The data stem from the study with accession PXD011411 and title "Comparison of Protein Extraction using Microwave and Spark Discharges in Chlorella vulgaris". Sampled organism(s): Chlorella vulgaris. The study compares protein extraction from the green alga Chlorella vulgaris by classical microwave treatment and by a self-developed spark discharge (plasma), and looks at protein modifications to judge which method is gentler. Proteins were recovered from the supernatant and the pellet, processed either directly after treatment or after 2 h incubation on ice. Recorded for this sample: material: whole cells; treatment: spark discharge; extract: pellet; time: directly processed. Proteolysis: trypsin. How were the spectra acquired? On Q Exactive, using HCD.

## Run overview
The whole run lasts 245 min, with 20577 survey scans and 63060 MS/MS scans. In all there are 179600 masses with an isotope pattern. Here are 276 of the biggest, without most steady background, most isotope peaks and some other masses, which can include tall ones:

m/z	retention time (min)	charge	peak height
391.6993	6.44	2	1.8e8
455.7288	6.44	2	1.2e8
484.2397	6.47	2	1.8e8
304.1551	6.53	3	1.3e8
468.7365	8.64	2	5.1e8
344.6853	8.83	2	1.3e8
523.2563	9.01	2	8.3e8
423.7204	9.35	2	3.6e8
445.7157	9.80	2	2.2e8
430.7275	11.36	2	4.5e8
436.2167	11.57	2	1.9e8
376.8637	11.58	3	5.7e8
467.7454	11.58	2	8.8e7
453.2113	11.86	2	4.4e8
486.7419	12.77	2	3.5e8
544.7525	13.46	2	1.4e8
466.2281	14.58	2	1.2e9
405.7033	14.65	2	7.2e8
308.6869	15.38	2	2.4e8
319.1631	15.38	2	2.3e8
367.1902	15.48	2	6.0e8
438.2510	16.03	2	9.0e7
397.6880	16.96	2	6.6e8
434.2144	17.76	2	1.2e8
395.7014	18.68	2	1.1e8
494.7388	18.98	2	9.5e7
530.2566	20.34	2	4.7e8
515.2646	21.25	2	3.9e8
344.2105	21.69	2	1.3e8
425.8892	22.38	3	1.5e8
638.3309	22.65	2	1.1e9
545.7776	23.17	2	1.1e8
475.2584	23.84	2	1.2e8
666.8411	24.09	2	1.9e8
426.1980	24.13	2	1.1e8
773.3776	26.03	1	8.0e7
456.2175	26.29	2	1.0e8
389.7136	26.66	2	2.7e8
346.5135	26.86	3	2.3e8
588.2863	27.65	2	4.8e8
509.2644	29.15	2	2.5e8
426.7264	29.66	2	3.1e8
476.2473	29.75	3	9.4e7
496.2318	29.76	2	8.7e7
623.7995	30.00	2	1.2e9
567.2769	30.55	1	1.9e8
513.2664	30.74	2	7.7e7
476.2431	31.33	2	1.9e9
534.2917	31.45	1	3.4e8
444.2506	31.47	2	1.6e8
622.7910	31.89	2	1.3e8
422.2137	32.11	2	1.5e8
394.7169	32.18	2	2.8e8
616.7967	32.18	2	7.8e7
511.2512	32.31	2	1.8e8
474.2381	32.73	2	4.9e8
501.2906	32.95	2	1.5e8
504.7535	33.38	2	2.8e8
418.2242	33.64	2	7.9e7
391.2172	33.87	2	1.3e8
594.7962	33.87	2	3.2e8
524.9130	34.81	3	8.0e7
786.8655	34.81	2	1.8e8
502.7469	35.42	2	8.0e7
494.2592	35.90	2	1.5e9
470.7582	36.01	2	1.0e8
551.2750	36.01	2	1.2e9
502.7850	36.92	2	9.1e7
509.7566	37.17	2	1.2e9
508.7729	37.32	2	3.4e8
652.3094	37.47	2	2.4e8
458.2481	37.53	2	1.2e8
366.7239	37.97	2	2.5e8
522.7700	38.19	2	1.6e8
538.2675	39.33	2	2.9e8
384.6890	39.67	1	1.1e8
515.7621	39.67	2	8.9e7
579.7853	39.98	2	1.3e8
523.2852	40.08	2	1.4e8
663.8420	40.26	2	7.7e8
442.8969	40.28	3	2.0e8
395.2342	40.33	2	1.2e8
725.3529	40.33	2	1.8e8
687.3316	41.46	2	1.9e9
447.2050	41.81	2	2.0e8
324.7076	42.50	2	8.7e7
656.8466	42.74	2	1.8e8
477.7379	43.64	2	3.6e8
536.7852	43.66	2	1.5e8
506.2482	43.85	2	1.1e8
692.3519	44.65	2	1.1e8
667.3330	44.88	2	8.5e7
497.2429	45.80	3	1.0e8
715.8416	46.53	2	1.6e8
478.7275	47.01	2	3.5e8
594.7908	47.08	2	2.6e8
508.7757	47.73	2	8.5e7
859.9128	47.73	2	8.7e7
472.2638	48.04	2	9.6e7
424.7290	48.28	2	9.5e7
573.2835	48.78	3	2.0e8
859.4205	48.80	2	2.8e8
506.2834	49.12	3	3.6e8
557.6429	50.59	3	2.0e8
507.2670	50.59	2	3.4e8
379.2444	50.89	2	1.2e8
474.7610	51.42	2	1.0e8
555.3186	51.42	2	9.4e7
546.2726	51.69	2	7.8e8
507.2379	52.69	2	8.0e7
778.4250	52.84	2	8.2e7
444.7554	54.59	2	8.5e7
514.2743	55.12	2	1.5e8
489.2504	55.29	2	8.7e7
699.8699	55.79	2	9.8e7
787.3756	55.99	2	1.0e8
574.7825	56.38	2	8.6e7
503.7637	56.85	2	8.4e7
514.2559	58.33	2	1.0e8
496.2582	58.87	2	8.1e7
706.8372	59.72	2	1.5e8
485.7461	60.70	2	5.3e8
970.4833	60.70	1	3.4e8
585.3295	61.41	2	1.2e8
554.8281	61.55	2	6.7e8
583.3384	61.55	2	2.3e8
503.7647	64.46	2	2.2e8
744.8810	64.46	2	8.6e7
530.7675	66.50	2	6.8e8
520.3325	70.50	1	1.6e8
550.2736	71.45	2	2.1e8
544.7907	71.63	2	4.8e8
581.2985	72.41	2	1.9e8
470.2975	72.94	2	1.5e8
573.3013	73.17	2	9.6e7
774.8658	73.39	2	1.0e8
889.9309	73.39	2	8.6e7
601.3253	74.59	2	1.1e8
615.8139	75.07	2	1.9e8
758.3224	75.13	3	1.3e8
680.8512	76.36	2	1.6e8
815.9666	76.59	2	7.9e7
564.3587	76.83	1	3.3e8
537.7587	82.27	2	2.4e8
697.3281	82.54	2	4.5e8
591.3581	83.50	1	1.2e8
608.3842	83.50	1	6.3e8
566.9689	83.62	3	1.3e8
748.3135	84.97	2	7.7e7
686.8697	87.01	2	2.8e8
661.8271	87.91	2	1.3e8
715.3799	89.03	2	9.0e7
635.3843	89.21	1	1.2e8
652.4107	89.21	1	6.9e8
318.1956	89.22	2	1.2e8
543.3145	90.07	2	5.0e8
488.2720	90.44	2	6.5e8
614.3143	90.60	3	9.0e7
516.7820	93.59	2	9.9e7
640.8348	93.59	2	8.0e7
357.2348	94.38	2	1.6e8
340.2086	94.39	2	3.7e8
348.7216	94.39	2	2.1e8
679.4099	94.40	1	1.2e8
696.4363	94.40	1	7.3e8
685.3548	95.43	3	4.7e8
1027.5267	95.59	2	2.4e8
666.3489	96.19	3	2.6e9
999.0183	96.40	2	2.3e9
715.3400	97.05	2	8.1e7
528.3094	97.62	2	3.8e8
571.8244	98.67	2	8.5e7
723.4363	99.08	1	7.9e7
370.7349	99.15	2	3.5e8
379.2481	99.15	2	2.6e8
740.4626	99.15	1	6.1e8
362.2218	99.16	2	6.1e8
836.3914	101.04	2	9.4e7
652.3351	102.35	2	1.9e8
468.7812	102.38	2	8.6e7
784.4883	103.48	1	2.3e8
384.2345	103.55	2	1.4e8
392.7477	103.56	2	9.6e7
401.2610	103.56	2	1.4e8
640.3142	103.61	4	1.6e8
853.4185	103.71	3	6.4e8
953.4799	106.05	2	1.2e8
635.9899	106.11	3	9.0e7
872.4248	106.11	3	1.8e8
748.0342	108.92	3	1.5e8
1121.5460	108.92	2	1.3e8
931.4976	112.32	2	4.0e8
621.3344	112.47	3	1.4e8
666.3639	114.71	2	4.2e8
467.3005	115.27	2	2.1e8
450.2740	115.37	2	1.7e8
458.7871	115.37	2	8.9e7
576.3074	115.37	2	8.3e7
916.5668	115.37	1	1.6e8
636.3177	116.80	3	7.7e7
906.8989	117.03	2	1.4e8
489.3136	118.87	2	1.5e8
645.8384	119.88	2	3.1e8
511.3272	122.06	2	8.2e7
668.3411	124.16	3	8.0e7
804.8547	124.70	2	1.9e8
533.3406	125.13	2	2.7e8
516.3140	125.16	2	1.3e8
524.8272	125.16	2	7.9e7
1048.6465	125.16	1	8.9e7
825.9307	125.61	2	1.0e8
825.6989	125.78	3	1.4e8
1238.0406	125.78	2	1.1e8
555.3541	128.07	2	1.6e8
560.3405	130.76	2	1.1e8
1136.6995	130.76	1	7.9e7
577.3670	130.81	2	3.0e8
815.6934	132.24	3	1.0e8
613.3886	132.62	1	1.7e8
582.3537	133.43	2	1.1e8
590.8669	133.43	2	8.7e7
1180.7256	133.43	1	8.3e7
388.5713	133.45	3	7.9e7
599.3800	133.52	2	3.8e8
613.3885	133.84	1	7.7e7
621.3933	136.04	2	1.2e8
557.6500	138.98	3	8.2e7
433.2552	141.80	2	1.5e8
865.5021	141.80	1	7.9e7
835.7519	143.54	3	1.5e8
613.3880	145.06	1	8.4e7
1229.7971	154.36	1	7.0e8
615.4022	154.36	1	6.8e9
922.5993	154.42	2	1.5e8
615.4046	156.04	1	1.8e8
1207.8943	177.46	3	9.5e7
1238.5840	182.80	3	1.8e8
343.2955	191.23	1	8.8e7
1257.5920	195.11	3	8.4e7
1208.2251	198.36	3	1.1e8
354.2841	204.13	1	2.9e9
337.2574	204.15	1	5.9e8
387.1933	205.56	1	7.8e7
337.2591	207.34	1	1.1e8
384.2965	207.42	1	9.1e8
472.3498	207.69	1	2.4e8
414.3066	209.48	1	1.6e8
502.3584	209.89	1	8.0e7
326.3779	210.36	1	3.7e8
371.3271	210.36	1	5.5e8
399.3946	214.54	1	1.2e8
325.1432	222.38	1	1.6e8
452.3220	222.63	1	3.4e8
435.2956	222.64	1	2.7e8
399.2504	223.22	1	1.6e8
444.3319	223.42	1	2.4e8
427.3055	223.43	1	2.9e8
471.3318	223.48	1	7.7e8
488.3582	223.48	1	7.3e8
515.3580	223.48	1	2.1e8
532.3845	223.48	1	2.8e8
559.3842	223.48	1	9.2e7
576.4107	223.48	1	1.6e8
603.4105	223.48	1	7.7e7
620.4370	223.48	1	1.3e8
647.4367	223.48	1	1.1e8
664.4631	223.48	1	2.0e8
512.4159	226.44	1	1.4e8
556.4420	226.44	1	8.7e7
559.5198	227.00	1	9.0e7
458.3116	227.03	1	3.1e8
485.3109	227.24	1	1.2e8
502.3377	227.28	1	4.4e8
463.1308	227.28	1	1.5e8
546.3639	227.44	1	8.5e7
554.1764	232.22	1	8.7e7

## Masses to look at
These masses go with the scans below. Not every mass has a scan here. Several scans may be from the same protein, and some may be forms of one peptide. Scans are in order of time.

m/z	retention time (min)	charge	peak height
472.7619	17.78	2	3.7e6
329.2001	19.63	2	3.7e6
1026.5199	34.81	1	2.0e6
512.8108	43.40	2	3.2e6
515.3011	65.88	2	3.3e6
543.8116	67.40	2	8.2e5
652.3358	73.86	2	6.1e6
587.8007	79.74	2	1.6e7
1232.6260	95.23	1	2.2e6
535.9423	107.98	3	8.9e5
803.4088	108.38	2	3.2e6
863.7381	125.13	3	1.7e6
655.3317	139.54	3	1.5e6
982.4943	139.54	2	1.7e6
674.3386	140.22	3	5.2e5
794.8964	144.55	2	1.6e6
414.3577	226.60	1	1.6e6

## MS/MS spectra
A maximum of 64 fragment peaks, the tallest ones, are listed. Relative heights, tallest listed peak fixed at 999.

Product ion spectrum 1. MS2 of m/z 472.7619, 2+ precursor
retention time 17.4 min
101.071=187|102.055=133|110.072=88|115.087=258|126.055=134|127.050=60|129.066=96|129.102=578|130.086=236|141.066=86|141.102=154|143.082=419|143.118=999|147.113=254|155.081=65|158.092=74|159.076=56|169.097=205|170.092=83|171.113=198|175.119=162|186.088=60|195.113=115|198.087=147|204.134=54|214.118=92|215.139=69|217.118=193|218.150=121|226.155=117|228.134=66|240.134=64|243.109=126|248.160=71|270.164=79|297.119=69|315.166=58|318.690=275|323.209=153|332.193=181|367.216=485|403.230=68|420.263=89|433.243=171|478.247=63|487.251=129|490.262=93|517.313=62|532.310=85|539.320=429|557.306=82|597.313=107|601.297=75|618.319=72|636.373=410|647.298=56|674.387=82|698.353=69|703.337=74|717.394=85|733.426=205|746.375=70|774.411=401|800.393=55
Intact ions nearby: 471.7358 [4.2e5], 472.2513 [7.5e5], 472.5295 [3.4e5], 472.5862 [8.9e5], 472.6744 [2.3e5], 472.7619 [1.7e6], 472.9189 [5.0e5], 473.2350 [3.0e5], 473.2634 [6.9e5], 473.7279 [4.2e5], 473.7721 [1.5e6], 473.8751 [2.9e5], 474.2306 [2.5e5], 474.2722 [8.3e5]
Matched peaks:
147.113  y1
218.150  y2
332.193  y3
433.243  y4
532.310  y5
717.394  y8
774.411  y9
171.113  b2
228.134  b3
129.102  y1-H2O
130.086  y1-NH3
315.166  y3-NH3
143.118  a2
186.088  internal GGA
243.109  internal GGGA
Assignment: GIGGGAVTNAK
Certainty: 0.99

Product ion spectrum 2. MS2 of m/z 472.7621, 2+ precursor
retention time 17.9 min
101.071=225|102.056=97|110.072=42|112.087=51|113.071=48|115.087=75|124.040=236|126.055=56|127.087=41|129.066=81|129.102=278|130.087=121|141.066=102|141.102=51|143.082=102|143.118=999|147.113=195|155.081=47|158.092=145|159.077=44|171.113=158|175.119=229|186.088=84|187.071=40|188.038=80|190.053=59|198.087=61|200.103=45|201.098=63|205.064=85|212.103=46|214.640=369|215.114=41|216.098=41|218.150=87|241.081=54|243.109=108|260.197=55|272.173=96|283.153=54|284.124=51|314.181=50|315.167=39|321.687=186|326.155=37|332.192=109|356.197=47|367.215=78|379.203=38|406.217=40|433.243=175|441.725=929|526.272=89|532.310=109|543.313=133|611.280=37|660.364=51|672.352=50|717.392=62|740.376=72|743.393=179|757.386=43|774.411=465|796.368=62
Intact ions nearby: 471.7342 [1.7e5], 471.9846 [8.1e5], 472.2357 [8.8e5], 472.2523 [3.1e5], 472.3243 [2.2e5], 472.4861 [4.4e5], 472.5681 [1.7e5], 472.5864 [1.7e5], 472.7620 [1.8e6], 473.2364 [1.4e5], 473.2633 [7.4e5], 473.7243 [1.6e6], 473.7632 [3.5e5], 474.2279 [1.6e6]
The same precursor as scan 1. Recurring here: that scan's b2, y1, y2, y3, y4, y5, y8 and y9.
Matched peaks:
147.113  y1
218.150  y2
332.192  y3
433.243  y4
532.310  y5
660.364  y7
717.392  y8
774.411  y9
171.113  b2
129.102  y1-H2O
130.087  y1-NH3
314.181  y3-H2O
315.167  y3-NH3
321.687  y7-H2O^2
757.386  y9-NH3
143.118  a2
186.088  internal GGA
243.109  internal GGGA
Assignment: GIGGGAVTNAK
Certainty: 0.99

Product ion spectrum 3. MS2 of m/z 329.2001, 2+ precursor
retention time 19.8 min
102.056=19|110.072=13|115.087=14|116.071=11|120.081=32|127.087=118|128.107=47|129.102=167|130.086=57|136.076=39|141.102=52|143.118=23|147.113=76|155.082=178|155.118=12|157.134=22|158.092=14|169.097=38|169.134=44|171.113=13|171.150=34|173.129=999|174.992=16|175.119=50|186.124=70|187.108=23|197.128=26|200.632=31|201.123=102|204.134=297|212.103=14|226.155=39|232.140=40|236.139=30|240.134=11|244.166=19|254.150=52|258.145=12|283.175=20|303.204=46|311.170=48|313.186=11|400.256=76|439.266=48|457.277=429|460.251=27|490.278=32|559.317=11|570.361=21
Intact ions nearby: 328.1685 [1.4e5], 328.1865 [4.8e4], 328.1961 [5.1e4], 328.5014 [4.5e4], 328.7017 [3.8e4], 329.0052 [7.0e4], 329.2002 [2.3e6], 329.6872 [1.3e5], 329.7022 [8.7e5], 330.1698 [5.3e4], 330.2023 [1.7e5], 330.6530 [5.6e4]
Matched peaks:
147.113  y1
204.134  y2
303.204  y3
400.256  y4
200.632  y4^2
457.277  y5
570.361  y6
201.123  b2
258.145  b3
129.102  y1-H2O
130.086  y1-NH3
186.124  y2-H2O
187.108  y2-NH3
240.134  b3-H2O
173.129  a2
127.087  internal GP-CO
143.118  internal LG-CO
155.082  internal GP
169.134  internal PV-CO
171.113  internal LG
197.128  internal PV
254.150  internal GPV
311.170  internal GPVG
Assignment: SLGPVGK
Certainty: 0.95

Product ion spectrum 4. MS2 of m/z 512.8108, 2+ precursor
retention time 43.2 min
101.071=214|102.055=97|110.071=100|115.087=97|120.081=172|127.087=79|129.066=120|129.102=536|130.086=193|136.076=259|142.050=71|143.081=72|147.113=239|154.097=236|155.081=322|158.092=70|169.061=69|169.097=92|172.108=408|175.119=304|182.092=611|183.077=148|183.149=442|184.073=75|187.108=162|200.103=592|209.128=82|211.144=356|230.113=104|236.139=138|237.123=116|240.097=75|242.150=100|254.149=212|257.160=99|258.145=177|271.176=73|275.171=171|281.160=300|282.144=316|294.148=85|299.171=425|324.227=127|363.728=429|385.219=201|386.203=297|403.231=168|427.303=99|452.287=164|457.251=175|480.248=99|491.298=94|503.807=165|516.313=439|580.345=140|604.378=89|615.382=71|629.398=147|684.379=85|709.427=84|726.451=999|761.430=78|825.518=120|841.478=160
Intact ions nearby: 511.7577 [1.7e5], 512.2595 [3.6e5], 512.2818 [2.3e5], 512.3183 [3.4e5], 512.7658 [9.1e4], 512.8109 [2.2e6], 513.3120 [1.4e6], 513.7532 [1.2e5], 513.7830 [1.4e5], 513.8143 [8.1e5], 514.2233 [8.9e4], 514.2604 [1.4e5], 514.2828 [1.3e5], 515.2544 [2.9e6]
Matched peaks:
147.113  y1
275.171  y2
403.231  y3
516.313  y4
629.398  y5
726.451  y6
363.728  y6^2
825.518  y7
200.103  b2
299.171  b3
129.102  y1-H2O
130.086  y1-NH3
257.160  y2-H2O
258.145  y2-NH3
385.219  y3-H2O
386.203  y3-NH3
709.427  y6-NH3
182.092  b2-H2O
183.077  b2-NH3
281.160  b3-H2O
282.144  b3-NH3
491.298  b5-H2O
604.378  b6-H2O
101.071  a1
172.108  a2
271.176  a3
503.807  precursor-H2O^2
183.149  internal PI-CO
211.144  internal PI
242.150  internal IQ
324.227  internal PII
452.287  internal PIIQ
580.345  internal PIIQQ
Assignment: QAVPIIQQK
Certainty: 0.99

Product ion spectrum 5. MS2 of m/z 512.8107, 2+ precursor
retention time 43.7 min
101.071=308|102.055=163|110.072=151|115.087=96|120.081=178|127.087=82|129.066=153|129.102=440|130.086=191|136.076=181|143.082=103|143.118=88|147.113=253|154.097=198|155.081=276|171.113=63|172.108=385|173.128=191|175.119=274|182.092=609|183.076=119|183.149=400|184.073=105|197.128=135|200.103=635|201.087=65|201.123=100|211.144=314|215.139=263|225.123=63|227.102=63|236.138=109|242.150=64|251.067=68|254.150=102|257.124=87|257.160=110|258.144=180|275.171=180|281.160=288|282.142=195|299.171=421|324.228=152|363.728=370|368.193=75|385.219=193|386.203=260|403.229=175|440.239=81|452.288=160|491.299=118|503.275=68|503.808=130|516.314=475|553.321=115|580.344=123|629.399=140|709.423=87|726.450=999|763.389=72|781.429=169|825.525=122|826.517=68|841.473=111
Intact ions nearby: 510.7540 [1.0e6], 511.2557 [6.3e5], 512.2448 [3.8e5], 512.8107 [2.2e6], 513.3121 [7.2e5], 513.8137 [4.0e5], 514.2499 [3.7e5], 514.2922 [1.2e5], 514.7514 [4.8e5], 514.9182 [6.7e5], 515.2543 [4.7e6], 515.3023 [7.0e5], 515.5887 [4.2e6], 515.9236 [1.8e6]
The same precursor as scan 4. The peaks in common include scan 4's y1, y2, y3, y4, y5, y6, y6^2 and y7.
Matched peaks:
147.113  y1
275.171  y2
403.229  y3
516.314  y4
629.399  y5
726.450  y6
363.728  y6^2
825.525  y7
200.103  b2
299.171  b3
129.102  y1-H2O
130.086  y1-NH3
257.160  y2-H2O
258.144  y2-NH3
385.219  y3-H2O
386.203  y3-NH3
709.423  y6-NH3
182.092  b2-H2O
183.076  b2-NH3
281.160  b3-H2O
282.142  b3-NH3
491.299  b5-H2O
101.071  a1
172.108  a2
503.808  precursor-H2O^2
143.118  internal AV-CO
171.113  internal AV
183.149  internal PI-CO
197.128  internal VP
211.144  internal PI
242.150  internal IQ
257.124  internal QQ
324.228  internal PII
452.288  internal PIIQ
580.344  internal PIIQQ
Assignment: QAVPIIQQK
Certainty: 0.99

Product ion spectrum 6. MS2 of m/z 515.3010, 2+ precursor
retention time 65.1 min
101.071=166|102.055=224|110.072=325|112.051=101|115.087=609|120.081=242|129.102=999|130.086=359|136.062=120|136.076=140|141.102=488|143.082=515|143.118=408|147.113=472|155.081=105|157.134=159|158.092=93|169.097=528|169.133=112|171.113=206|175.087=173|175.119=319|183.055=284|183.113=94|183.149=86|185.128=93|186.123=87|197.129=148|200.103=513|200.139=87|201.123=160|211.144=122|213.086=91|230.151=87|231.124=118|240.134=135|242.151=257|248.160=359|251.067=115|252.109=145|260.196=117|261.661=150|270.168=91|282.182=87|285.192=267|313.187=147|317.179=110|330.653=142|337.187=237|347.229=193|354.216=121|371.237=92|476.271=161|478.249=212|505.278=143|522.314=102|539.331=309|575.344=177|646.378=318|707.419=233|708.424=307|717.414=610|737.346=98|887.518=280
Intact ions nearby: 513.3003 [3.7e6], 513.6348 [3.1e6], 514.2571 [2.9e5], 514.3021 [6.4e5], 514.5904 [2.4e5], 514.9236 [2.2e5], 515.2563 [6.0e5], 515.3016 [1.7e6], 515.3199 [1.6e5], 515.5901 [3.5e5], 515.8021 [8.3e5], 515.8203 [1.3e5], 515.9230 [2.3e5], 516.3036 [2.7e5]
Matched peaks:
147.113  y1
260.196  y2
347.229  y3
476.271  y4
575.344  y5
646.378  y6
717.414  y7
887.518  y9
143.082  b2
200.103  b3
313.187  b4
129.102  y1-H2O
130.086  y1-NH3
115.087  a2
285.192  a4
242.151  internal AGL
102.055  immonium E
Assignment: AAGLAAVESLK
Certainty: 0.99

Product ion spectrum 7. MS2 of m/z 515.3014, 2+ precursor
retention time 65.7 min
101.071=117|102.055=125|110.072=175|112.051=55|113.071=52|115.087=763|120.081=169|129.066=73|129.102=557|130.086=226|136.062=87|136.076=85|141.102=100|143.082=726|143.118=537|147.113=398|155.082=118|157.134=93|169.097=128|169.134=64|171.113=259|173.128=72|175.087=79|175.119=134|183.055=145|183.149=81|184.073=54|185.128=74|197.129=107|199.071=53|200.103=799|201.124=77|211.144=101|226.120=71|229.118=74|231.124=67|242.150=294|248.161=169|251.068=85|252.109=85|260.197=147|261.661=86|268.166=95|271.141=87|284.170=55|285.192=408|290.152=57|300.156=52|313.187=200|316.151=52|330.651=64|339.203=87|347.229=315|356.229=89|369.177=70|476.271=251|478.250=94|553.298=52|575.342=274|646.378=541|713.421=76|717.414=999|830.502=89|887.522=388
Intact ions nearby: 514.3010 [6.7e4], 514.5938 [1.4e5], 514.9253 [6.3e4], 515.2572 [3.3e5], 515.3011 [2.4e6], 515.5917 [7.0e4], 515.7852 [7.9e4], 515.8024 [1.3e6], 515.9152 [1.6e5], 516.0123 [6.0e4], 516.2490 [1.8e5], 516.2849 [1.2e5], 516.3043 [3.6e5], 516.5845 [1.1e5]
Same precursor as scan 6. Shared peaks include that scan's y1, y2, y3, y4, y5, y6, y7 and y9.
Matched peaks:
147.113  y1
260.197  y2
347.229  y3
476.271  y4
575.342  y5
646.378  y6
717.414  y7
830.502  y8
887.522  y9
143.082  b2
200.103  b3
313.187  b4
129.102  y1-H2O
130.086  y1-NH3
115.087  a2
285.192  a4
101.071  internal AG-CO
129.066  internal AG
143.118  internal GL-CO
157.134  internal LA-CO
171.113  internal GL
173.128  internal SL-CO
185.128  internal LA
201.124  internal SL
229.118  internal VE
242.150  internal AGL
300.156  internal AVE
316.151  internal VES
102.055  immonium E
Assignment: AAGLAAVESLK
Certainty: 0.99

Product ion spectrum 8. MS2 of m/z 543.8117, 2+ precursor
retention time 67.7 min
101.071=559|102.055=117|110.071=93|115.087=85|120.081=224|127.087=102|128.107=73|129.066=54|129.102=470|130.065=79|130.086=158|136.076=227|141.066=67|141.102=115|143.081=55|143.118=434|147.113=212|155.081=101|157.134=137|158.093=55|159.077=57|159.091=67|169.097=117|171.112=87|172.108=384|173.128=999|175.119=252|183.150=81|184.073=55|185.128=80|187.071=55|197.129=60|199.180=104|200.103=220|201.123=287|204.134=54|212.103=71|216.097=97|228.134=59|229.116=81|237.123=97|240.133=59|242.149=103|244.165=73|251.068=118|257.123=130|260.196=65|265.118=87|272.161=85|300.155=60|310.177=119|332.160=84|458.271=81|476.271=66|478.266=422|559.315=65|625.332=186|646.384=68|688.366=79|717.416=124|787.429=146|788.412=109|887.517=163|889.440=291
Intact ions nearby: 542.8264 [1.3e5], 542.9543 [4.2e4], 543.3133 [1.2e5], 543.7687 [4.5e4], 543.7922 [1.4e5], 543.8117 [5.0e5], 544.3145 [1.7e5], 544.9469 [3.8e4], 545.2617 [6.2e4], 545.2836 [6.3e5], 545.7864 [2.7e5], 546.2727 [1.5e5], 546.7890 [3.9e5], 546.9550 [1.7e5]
Relative to scan 7, this peptide measures about 57.02 Da heavier. Shared peaks include that scan's y1, y2, y4, y7 and y9. Shifted by that mass: that scan's b2 to 200.103, b3 to 257.123.
Matched peaks:
147.113  y1
260.196  y2
476.271  y4
717.416  y7
887.517  y9
129.066  b1
200.103  b2
257.123  b3
129.102  y1-H2O
130.086  y1-NH3
101.071  a1
172.108  a2
242.149  internal AGL
300.155  internal AVE
102.055  immonium E
Assignment: [Carbamidomethyl]-AAGLAAVESLK
Certainty: 0.80

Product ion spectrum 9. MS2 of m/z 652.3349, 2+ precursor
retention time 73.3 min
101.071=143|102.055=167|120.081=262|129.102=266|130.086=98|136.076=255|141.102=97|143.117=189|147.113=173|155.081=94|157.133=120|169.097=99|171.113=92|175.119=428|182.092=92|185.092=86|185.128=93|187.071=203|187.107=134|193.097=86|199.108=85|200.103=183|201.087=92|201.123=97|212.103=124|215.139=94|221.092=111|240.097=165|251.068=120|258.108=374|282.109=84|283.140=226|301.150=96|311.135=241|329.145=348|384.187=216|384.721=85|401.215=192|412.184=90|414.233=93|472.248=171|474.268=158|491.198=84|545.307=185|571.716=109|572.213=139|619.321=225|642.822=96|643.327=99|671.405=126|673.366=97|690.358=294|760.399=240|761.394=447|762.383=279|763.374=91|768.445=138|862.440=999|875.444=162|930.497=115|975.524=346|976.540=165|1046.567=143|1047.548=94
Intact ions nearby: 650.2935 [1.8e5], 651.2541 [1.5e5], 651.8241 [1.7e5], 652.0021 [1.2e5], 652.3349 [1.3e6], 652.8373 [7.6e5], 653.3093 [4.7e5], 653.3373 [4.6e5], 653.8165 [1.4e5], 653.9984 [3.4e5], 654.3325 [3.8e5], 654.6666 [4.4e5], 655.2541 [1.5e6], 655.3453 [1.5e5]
Matched peaks:
175.119  y1
401.215  y3
472.248  y4
619.321  y5
690.358  y6
761.394  y7
862.440  y8
975.524  y9
1046.567  y10
187.071  b2
258.108  b3
329.145  b4
384.187  y3-NH3
240.097  b3-H2O
311.135  b4-H2O
102.055  a1
301.150  a4
643.327  precursor-H2O^2
141.102  internal AP-CO
157.133  internal AI-CO
169.097  internal AP
185.128  internal AI
200.103  internal GAA
215.139  internal IT
120.081  immonium F
Assignment: EGAAITAAFAPER
Certainty: 0.99

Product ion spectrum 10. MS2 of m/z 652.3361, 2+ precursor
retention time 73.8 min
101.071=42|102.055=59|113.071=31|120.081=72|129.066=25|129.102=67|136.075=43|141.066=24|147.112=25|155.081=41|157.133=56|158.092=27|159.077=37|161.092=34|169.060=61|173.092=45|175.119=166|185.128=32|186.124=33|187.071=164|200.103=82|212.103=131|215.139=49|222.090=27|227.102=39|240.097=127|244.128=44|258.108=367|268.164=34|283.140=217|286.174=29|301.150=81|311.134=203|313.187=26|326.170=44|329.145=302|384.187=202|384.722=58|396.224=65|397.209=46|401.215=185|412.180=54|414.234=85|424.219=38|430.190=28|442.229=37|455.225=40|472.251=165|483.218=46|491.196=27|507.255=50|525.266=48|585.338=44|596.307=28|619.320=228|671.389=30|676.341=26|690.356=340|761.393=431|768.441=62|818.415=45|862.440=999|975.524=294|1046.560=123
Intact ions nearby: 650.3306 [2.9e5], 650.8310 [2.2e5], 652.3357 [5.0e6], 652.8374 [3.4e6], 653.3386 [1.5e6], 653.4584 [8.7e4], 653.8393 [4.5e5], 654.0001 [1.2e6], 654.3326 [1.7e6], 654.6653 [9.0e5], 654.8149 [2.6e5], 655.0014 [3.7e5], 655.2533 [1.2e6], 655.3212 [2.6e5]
The same precursor as scan 9. Shared peaks include that scan's y3, y4, y5, y6, y7, y8, y9 and y10.
Matched peaks:
175.119  y1
401.215  y3
472.251  y4
619.320  y5
690.356  y6
761.393  y7
862.440  y8
975.524  y9
1046.560  y10
187.071  b2
258.108  b3
329.145  b4
442.229  b5
158.092  y1-NH3
384.187  y3-NH3
455.225  y4-NH3
169.060  b2-H2O
240.097  b3-H2O
311.134  b4-H2O
424.219  b5-H2O
525.266  b6-H2O
596.307  b7-H2O
102.055  a1
159.077  a2
301.150  a4
414.234  a5
101.071  internal GA-CO
129.066  internal GA
155.081  internal TA-H2O
157.133  internal AI-CO
173.092  internal TA
185.128  internal AI
200.103  internal GAA
215.139  internal IT
227.102  internal PE
244.128  internal TAA
268.164  internal AIT-H2O
286.174  internal AIT
313.187  internal GAAI
120.081  immonium F
Assignment: EGAAITAAFAPER
Certainty: 0.99

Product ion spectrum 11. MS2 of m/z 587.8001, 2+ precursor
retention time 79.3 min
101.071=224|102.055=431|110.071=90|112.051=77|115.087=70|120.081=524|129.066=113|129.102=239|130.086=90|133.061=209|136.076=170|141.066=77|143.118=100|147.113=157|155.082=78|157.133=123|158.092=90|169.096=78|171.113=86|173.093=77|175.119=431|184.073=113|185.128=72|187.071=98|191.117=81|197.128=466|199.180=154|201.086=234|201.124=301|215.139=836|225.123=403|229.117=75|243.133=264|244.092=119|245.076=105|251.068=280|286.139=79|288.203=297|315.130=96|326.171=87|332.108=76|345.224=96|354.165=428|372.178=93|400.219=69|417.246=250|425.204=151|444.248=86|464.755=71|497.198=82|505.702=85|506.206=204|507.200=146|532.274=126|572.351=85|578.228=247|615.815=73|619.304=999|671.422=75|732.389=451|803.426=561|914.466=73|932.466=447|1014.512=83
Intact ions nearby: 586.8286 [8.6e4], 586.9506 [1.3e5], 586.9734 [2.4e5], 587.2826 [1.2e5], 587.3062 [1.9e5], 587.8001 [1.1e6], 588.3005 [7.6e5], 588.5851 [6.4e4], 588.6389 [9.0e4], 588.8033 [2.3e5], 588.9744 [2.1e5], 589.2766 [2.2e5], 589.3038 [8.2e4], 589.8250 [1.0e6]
Matched peaks:
175.119  y1
288.203  y2
417.246  y3
532.274  y4
619.304  y5
732.389  y6
803.426  y7
932.466  y8
243.133  b2
372.178  b3
158.092  y1-NH3
400.219  y3-NH3
914.466  y8-H2O
225.123  b2-H2O
354.165  b3-H2O
425.204  b4-H2O
102.055  a1
215.139  a2
157.133  internal AI-CO
173.093  internal EA-CO
185.128  internal AI
201.086  internal EA
201.124  internal IS
245.076  internal DE
332.108  internal SDE
Assignment: ELEAISDELR
Certainty: 0.99

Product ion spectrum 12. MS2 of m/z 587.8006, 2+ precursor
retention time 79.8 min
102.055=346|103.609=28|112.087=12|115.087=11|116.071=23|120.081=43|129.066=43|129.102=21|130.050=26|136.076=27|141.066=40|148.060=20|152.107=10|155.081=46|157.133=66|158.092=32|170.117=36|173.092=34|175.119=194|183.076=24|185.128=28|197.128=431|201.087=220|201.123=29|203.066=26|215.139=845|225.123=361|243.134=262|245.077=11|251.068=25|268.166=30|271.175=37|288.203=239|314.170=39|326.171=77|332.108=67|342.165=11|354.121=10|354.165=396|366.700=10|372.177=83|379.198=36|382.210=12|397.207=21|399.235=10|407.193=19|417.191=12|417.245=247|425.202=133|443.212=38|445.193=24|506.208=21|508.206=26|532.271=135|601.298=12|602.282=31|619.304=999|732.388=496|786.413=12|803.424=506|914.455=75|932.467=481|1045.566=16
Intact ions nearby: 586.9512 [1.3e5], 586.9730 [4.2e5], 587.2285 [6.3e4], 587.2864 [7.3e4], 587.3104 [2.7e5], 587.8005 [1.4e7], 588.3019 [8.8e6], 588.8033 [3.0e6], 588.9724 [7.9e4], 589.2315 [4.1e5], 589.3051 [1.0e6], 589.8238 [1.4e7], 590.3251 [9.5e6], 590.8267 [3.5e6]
The same precursor as scan 11. Recurring here: that scan's y1, y2, y3, y4, y5, y6, y7 and y8.
Matched peaks:
175.119  y1
288.203  y2
417.245  y3
532.271  y4
619.304  y5
732.388  y6
366.700  y6^2
803.424  y7
932.467  y8
243.134  b2
372.177  b3
443.212  b4
158.092  y1-NH3
271.175  y2-NH3
399.235  y3-H2O
601.298  y5-H2O
602.282  y5-NH3
914.455  y8-H2O
225.123  b2-H2O
354.165  b3-H2O
425.202  b4-H2O
102.055  a1
215.139  a2
157.133  internal AI-CO
173.092  internal EA-CO
183.076  internal EA-H2O
185.128  internal AI
201.087  internal EA
201.123  internal IS
203.066  internal SD
245.077  internal DE
314.170  internal LEA
332.108  internal SDE
445.193  internal ISDE
112.087  immonium R-NH3
Assignment: ELEAISDELR
Certainty: 0.99

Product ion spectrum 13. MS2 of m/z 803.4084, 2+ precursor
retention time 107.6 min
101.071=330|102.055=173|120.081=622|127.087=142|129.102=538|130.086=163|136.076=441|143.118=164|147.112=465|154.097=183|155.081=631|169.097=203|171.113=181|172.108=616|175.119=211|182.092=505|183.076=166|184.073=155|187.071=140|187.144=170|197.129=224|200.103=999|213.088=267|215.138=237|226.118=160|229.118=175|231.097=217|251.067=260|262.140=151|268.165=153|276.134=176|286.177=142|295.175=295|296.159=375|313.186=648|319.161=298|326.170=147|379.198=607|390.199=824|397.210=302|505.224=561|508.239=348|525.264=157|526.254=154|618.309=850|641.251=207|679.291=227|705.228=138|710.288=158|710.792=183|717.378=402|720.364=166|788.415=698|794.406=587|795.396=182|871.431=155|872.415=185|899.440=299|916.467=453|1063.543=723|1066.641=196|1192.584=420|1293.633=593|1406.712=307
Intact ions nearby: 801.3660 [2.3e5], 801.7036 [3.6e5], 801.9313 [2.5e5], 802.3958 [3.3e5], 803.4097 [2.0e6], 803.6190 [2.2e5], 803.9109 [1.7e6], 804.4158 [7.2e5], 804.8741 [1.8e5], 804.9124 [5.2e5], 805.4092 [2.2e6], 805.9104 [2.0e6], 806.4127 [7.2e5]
Matched peaks:
147.112  y1
262.140  y2
319.161  y3
390.199  y4
505.224  y5
618.309  y6
717.378  y7
788.415  y8
916.467  y9
1063.543  y10
1192.584  y11
1293.633  y12
1406.712  y13
200.103  b2
313.186  b3
129.102  y1-H2O
130.086  y1-NH3
899.440  y9-NH3
182.092  b2-H2O
183.076  b2-NH3
295.175  b3-H2O
296.159  b3-NH3
397.210  b4-NH3
525.264  b5-H2O
526.254  b5-NH3
871.431  b8-H2O
872.415  b8-NH3
101.071  a1
172.108  a2
794.406  precursor-H2O^2
143.118  internal AV-CO
171.113  internal AV
187.071  internal DA
187.144  internal LT-CO
197.129  internal LT-H2O
213.088  internal TE-H2O
215.138  internal LT
229.118  internal LD
231.097  internal TE
268.165  internal ALT-H2O
276.134  internal FQ
286.177  internal ALT
102.055  immonium E
120.081  immonium F
Assignment: QALTEFQAVLDAGDK
Certainty: 0.99

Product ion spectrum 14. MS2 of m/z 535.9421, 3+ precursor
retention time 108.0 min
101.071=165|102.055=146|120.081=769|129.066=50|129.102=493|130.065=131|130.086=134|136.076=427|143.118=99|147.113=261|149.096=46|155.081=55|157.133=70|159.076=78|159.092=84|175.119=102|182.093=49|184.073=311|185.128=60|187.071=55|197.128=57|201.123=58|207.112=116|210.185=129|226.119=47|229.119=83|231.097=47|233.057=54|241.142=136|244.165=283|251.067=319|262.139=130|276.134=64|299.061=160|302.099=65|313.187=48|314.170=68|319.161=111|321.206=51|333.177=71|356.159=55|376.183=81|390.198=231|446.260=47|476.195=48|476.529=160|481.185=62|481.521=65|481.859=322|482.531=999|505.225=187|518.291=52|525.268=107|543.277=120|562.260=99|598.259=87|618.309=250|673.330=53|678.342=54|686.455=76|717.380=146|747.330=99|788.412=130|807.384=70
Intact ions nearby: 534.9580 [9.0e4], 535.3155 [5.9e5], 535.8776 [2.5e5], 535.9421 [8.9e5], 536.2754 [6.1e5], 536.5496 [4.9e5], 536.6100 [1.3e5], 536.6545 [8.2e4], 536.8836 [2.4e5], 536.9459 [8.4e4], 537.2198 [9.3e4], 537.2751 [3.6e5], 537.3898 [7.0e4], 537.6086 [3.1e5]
Same neutral mass as scan 13, at another charge and at about the same time. The peaks in common include scan 13's y1, y2, y3, y4, y5, y6, y7 and y8.
Matched peaks:
147.113  y1
262.139  y2
319.161  y3
390.198  y4
505.225  y5
618.309  y6
717.380  y7
788.412  y8
313.187  b3
543.277  b5
129.102  y1-H2O
130.086  y1-NH3
182.093  b2-H2O
525.268  b5-H2O
101.071  a1
102.055  immonium E
120.081  immonium F
Assignment: QALTEFQAVLDAGDK
Certainty: 0.99

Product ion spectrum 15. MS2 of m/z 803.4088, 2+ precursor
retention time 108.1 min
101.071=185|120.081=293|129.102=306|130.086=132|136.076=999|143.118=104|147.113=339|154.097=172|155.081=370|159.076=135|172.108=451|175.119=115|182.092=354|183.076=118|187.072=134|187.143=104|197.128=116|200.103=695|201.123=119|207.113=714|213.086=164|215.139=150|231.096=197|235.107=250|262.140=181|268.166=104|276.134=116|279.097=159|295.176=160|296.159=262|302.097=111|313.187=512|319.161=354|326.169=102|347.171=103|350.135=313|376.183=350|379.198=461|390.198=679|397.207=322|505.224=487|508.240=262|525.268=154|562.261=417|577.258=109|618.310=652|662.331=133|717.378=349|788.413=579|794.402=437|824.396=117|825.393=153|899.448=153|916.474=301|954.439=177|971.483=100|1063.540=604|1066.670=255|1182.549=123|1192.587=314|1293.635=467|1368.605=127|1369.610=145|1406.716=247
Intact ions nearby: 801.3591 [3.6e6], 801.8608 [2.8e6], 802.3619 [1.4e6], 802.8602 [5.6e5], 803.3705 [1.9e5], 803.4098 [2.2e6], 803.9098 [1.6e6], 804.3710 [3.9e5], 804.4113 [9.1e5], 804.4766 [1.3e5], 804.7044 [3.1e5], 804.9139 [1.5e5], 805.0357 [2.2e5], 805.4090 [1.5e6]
Same precursor as scan 13. Shared peaks include that scan's y6, y7, y8, y9, y10, y11, y12 and y13.
Matched peaks:
147.113  y1
262.140  y2
319.161  y3
390.198  y4
505.224  y5
618.310  y6
717.378  y7
788.413  y8
916.474  y9
1063.540  y10
1192.587  y11
1293.635  y12
1406.716  y13
200.103  b2
313.187  b3
129.102  y1-H2O
130.086  y1-NH3
899.448  y9-NH3
182.092  b2-H2O
183.076  b2-NH3
295.176  b3-H2O
296.159  b3-NH3
397.207  b4-NH3
525.268  b5-H2O
971.483  b9-NH3
101.071  a1
172.108  a2
794.402  precursor-H2O^2
159.076  internal DA-CO
187.072  internal DA
187.143  internal LT-CO
197.128  internal LT-H2O
213.086  internal TE-H2O
215.139  internal LT
231.096  internal TE
276.134  internal FQ
347.171  internal FQA
120.081  immonium F
Assignment: QALTEFQAVLDAGDK
Certainty: 0.99

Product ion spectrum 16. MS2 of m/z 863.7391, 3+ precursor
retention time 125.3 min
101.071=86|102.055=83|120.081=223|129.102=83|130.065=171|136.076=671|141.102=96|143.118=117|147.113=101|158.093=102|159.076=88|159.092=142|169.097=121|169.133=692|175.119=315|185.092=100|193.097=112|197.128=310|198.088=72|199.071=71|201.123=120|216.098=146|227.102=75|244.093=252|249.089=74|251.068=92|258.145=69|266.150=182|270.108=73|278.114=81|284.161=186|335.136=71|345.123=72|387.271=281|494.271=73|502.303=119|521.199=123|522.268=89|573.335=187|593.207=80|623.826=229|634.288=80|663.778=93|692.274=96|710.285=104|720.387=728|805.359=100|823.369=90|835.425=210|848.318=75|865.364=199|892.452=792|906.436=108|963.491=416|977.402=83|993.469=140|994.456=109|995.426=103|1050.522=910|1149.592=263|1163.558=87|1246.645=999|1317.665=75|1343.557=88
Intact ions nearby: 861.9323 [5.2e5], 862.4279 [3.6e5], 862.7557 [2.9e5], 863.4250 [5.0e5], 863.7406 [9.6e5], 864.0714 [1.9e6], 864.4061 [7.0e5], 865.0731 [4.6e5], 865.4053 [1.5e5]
Matched peaks:
175.119  y1
387.271  y3
502.303  y4
573.335  y5
835.425  y7
892.452  y8
963.491  y9
1050.522  y10
1149.592  y11
1246.645  y12
623.826  y12^2
216.098  b3
710.285  b7
823.369  b8
995.426  b10
1343.557  b13
158.093  y1-NH3
198.088  b3-H2O
345.123  b4-H2O
593.207  b6-H2O
692.274  b7-H2O
805.359  b8-H2O
977.402  b10-H2O
141.102  internal AP-CO
159.076  internal GT
169.097  internal AP
169.133  internal PV-CO
197.128  internal PV
244.093  internal AGD
249.089  internal TM[Oxidation]
258.145  internal VSA
266.150  internal PVS-H2O
278.114  internal YN
284.161  internal PVS
335.136  internal GYN
120.081  immonium F
136.076  immonium Y
Assignment: GGTM[Oxidation]TM[Oxidation]VLDGYNAPVSAGDFADLVR
Certainty: 0.99

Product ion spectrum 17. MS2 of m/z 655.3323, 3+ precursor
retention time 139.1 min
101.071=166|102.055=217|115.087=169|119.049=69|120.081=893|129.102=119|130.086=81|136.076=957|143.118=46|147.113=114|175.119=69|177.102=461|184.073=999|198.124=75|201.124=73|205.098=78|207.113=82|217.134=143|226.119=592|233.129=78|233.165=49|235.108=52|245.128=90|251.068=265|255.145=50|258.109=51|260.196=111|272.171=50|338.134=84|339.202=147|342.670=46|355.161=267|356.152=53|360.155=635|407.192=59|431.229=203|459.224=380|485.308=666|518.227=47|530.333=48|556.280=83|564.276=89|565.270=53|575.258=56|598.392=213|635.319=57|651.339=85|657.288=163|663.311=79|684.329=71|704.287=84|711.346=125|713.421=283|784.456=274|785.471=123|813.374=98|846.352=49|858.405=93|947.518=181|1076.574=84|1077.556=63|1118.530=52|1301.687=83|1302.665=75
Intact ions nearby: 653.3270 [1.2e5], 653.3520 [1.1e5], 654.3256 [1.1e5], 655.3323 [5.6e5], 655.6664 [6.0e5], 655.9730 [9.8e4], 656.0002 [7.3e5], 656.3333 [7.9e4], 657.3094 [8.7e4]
Matched peaks:
147.113  y1
260.196  y2
485.308  y4
598.392  y5
713.421  y6
784.456  y7
947.518  y8
1076.574  y9
1301.687  y11
651.339  y11^2
205.098  b2
663.311  b6
129.102  y1-H2O
130.086  y1-NH3
177.102  a2
635.319  a6
198.124  internal PQ-CO
207.113  internal YA-CO
217.134  internal FP-CO
226.119  internal PQ
235.108  internal YA
245.128  internal FP
258.109  internal QE
339.202  internal LPQ
355.161  internal PQE
360.155  internal PFD
459.224  internal PFDV
518.227  internal PQEY
556.280  internal PFDVP
704.287  internal PQEYAD
101.071  immonium Q
102.055  immonium E
120.081  immonium F
136.076  immonium Y
Assignment: GFPFDVPQEYADLPQLK
Certainty: 0.99

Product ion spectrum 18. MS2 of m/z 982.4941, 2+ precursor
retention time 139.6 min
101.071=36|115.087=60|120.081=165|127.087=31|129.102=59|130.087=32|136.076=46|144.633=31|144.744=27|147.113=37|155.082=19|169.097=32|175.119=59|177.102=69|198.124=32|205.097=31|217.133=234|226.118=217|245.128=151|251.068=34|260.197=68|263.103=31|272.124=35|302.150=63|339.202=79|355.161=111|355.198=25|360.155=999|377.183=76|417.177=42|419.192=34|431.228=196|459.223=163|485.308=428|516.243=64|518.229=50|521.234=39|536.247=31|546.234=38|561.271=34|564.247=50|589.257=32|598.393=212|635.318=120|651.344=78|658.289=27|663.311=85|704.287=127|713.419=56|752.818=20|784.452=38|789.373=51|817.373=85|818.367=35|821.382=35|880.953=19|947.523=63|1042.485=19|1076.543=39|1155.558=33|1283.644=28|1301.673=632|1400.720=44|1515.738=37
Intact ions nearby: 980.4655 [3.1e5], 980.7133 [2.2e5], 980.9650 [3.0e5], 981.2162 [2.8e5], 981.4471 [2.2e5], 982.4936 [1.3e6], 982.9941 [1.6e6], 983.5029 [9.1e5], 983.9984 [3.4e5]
Same neutral mass as scan 17, in a different charge state. Recurring here: that scan's y2, y4, y5, y6, y7, y8, y11 and y11^2.
Matched peaks:
147.113  y1
260.197  y2
485.308  y4
598.393  y5
713.419  y6
784.452  y7
947.523  y8
1301.673  y11
651.344  y11^2
205.097  b2
302.150  b3
564.247  b5
663.311  b6
129.102  y1-H2O
130.087  y1-NH3
546.234  b5-H2O
177.102  a2
536.247  a5
635.318  a6
339.202  internal LPQ
355.161  internal PQE
360.155  internal PFD
459.223  internal PFDV
589.257  internal PQEYA
704.287  internal PQEYAD
101.071  immonium Q
120.081  immonium F
136.076  immonium Y
Assignment: GFPFDVPQEYADLPQLK
Certainty: 0.98

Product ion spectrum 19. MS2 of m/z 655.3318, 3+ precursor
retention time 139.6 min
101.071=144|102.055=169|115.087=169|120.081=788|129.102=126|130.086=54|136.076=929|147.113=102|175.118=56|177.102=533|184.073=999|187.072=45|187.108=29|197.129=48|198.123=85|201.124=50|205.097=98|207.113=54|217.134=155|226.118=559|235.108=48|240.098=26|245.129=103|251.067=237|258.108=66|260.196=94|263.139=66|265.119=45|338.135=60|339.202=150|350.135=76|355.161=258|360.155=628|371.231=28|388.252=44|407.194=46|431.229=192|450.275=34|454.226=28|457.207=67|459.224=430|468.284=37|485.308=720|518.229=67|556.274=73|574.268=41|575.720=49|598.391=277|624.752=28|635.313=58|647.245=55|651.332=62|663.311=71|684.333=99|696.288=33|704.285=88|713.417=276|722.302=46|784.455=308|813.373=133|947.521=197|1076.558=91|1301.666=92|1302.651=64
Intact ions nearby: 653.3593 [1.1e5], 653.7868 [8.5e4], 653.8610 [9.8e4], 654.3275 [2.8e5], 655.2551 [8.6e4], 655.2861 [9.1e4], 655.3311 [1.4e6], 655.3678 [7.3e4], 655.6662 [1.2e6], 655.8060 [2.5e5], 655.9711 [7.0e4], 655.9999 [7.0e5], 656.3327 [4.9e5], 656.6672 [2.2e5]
Same neutral mass as scan 18, in a different charge state and at about the same time. Shared peaks include scan 18's y2, y4, y5, y6, y7, y8, y11 and y11^2.
Matched peaks:
147.113  y1
260.196  y2
388.252  y3
485.308  y4
598.391  y5
713.417  y6
784.455  y7
947.521  y8
1076.558  y9
1301.666  y11
651.332  y11^2
205.097  b2
663.311  b6
129.102  y1-H2O
130.086  y1-NH3
371.231  y3-NH3
468.284  y4-NH3
177.102  a2
635.313  a6
187.072  internal AD
197.129  internal VP
198.123  internal PQ-CO
207.113  internal YA-CO
217.134  internal FP-CO
226.118  internal PQ
235.108  internal YA
240.098  internal QE-H2O
245.129  internal FP
258.108  internal QE
339.202  internal LPQ
350.135  internal YAD
355.161  internal PQE
360.155  internal PFD
454.226  internal VPQE
459.224  internal PFDV
556.274  internal PFDVP
684.333  internal PFDVPQ
704.285  internal PQEYAD
101.071  immonium Q
102.055  immonium E
120.081  immonium F
136.076  immonium Y
Assignment: GFPFDVPQEYADLPQLK
Certainty: 0.99

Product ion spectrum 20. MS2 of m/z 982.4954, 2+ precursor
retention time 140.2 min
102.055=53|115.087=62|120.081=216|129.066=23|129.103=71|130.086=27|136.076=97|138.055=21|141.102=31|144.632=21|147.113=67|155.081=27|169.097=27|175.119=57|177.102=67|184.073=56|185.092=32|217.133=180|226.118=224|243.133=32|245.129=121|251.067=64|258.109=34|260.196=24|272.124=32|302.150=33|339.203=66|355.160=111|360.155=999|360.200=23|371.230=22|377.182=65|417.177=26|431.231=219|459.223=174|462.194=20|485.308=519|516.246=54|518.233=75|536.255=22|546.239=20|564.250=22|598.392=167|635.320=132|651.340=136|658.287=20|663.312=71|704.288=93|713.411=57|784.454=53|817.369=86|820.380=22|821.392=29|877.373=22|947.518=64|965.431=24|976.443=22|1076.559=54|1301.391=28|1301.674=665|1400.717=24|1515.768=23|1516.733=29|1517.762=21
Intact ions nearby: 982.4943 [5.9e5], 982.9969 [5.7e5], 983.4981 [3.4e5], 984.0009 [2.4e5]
Same neutral mass as scan 17, in a different charge state. The peaks in common include that scan's y4, y5, y6, y7, y8, y9, y11 and y11^2.
Matched peaks:
147.113  y1
260.196  y2
485.308  y4
598.392  y5
713.411  y6
784.454  y7
947.518  y8
1076.559  y9
1301.674  y11
651.340  y11^2
1515.768  y13
302.150  b3
564.250  b5
663.312  b6
129.103  y1-H2O
130.086  y1-NH3
371.230  y3-NH3
546.239  b5-H2O
177.102  a2
635.320  a6
217.133  internal FP-CO
226.118  internal PQ
245.129  internal FP
258.109  internal QE
339.203  internal LPQ
355.160  internal PQE
360.155  internal PFD
459.223  internal PFDV
704.288  internal PQEYAD
102.055  immonium E
120.081  immonium F
136.076  immonium Y
Assignment: GFPFDVPQEYADLPQLK
Certainty: 0.99

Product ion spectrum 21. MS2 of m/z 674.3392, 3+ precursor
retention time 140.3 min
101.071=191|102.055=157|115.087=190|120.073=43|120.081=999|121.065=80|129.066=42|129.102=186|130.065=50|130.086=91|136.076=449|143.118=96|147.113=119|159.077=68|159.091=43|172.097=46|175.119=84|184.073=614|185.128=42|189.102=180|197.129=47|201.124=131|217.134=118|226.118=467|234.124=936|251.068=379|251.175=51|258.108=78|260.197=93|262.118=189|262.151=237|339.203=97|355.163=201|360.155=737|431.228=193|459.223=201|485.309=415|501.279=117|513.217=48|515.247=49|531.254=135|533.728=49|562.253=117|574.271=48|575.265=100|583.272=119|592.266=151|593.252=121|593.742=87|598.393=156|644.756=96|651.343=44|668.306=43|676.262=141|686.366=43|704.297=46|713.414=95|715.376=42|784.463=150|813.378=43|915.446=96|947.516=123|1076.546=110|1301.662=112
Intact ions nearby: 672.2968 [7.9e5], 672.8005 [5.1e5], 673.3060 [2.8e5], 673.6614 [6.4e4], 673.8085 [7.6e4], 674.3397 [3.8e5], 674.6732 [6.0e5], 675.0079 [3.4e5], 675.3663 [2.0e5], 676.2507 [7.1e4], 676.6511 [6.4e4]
Compared with scan 20, this peptide measures about 57.02 Da heavier. The peaks in common include that scan's y4, y5, y6, y7, y8, y9, y11 and y11^2.
Matched peaks:
147.113  y1
260.197  y2
485.309  y4
598.393  y5
713.414  y6
784.463  y7
947.516  y8
1076.546  y9
1301.662  y11
651.343  y11^2
262.118  b2
129.102  y1-H2O
130.086  y1-NH3
234.124  a2
339.203  internal LPQ
355.163  internal PQE
360.155  internal PFD
459.223  internal PFDV
101.071  immonium Q
102.055  immonium E
120.081  immonium F
136.076  immonium Y
Assignment: [Carbamidomethyl]-GFPFDVPQEYADLPQLK
Certainty: 0.70

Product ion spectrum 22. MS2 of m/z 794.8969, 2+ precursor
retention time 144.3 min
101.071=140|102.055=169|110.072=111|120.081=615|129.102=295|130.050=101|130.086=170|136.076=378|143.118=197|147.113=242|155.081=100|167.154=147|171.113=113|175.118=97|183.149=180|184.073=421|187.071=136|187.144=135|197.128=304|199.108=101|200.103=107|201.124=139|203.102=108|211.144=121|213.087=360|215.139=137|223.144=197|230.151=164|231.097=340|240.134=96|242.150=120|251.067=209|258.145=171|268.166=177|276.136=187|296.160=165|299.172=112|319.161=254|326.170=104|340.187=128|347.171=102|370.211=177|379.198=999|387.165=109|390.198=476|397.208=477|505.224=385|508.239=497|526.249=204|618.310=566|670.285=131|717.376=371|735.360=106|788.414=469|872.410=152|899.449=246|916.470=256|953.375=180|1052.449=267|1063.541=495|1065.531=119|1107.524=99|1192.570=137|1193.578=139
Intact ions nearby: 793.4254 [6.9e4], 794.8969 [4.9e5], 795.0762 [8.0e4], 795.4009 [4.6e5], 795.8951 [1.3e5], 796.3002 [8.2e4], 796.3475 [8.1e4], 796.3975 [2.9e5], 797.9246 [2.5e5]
Compared with scan 13, this peptide measures about 17.02 Da lighter. Shared peaks include scan 13's y4, y5, y6, y7, y8, y9, y10 and y11. Moved by the same mass: scan 13's b3 to 296.160.
Matched peaks:
147.113  y1
319.161  y3
390.198  y4
505.224  y5
618.310  y6
717.376  y7
788.414  y8
916.470  y9
1063.541  y10
1192.570  y11
296.160  b3
397.208  b4
526.249  b5
872.410  b8
129.102  y1-H2O
130.086  y1-NH3
899.449  y9-NH3
379.198  b4-H2O
508.239  b5-H2O
155.081  a2
268.166  a3
143.118  internal AV-CO
171.113  internal AV
187.071  internal DA
187.144  internal LT-CO
197.128  internal LT-H2O
200.103  internal QA
203.102  internal TE-CO
213.087  internal TE-H2O
215.139  internal LT
231.097  internal TE
276.136  internal FQ
299.172  internal QAV
347.171  internal FQA
101.071  immonium Q
102.055  immonium E
120.081  immonium F
1193.578  y11 M+1
Assignment: [Gln->pyro-Glu]-QALTEFQAVLDAGDK
Certainty: 0.99

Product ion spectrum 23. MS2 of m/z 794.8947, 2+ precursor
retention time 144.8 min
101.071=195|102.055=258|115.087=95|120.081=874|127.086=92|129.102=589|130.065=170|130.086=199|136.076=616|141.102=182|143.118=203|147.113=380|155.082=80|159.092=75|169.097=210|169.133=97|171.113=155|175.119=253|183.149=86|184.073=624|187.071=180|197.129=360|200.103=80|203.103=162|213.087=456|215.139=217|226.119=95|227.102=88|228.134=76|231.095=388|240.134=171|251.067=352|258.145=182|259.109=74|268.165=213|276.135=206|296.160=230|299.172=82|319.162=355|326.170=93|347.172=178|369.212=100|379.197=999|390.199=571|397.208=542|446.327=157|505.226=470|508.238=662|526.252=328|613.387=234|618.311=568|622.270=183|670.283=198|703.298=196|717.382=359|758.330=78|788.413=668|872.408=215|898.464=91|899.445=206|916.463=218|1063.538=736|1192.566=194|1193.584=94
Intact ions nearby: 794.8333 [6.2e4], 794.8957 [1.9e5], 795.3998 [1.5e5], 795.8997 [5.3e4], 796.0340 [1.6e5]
Same precursor as scan 22. The peaks in common include scan 22's y3, y4, y5, y6, y7, y8, y9 and y10.
Matched peaks:
147.113  y1
319.162  y3
390.199  y4
505.226  y5
618.311  y6
717.382  y7
788.413  y8
916.463  y9
1063.538  y10
296.160  b3
397.208  b4
526.252  b5
872.408  b8
129.102  y1-H2O
130.086  y1-NH3
898.464  y9-H2O
899.445  y9-NH3
379.197  b4-H2O
508.238  b5-H2O
155.082  a2
268.165  a3
369.212  a4
143.118  internal AV-CO
171.113  internal AV
187.071  internal DA
197.129  internal LT-H2O
200.103  internal QA
203.103  internal TE-CO
213.087  internal TE-H2O
215.139  internal LT
231.095  internal TE
276.135  internal FQ
299.172  internal QAV
347.172  internal FQA
101.071  immonium Q
102.055  immonium E
120.081  immonium F
Assignment: [Gln->pyro-Glu]-QALTEFQAVLDAGDK
Certainty: 0.99

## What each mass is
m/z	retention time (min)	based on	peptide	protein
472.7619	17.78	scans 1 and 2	GIGGGAVTNAK	peptidylprolyl isomerase (A0A9D4TM31)
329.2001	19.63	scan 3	SLGPVGK	peptidylprolyl isomerase (A0A9D4TM31)
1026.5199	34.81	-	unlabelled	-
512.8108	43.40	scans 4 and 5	QAVPIIQQK	peptidylprolyl isomerase (A0A9D4TM31)
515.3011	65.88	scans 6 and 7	AAGLAAVESLK	peptidylprolyl isomerase (A0A9D4TM31)
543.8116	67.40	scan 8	[Carbamidomethyl]-AAGLAAVESLK (uncertain)	peptidylprolyl isomerase (A0A9D4TM31), if the peptide is right
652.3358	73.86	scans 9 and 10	EGAAITAAFAPER	peptidylprolyl isomerase (A0A9D4TM31)
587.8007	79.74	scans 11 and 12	ELEAISDELR	peptidylprolyl isomerase (A0A9D4TM31)
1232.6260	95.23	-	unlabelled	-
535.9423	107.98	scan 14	QALTEFQAVLDAGDK	peptidylprolyl isomerase (A0A9D4TM31)
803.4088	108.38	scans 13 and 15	QALTEFQAVLDAGDK	peptidylprolyl isomerase (A0A9D4TM31)
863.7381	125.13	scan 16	GGTM[Oxidation]TM[Oxidation]VLDGYNAPVSAGDFADLVR	peptidylprolyl isomerase (A0A9D4TM31)
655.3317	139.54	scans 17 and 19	GFPFDVPQEYADLPQLK	peptidylprolyl isomerase (A0A9D4TM31)
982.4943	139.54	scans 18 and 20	GFPFDVPQEYADLPQLK	peptidylprolyl isomerase (A0A9D4TM31)
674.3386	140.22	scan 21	[Carbamidomethyl]-GFPFDVPQEYADLPQLK (uncertain)	peptidylprolyl isomerase (A0A9D4TM31), if the peptide is right
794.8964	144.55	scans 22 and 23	[Gln->pyro-Glu]-QALTEFQAVLDAGDK	peptidylprolyl isomerase (A0A9D4TM31)
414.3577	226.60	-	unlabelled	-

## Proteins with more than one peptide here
- Scans 1, 2, 3, 4, 5, 6, 7, 9, 10, 11, 12, 13, 14, 15, 16, 17, 18, 19, 20, 22 and 23: 9 peptides of peptidylprolyl isomerase (D9Q98_005486, A0A9D4TM31). These scans cover residues 76-86, 106-115, 121-127, 139-151, 153-187, 202-218 and 239-263 of its 414 residues. Scans 8 and 21 may belong here too.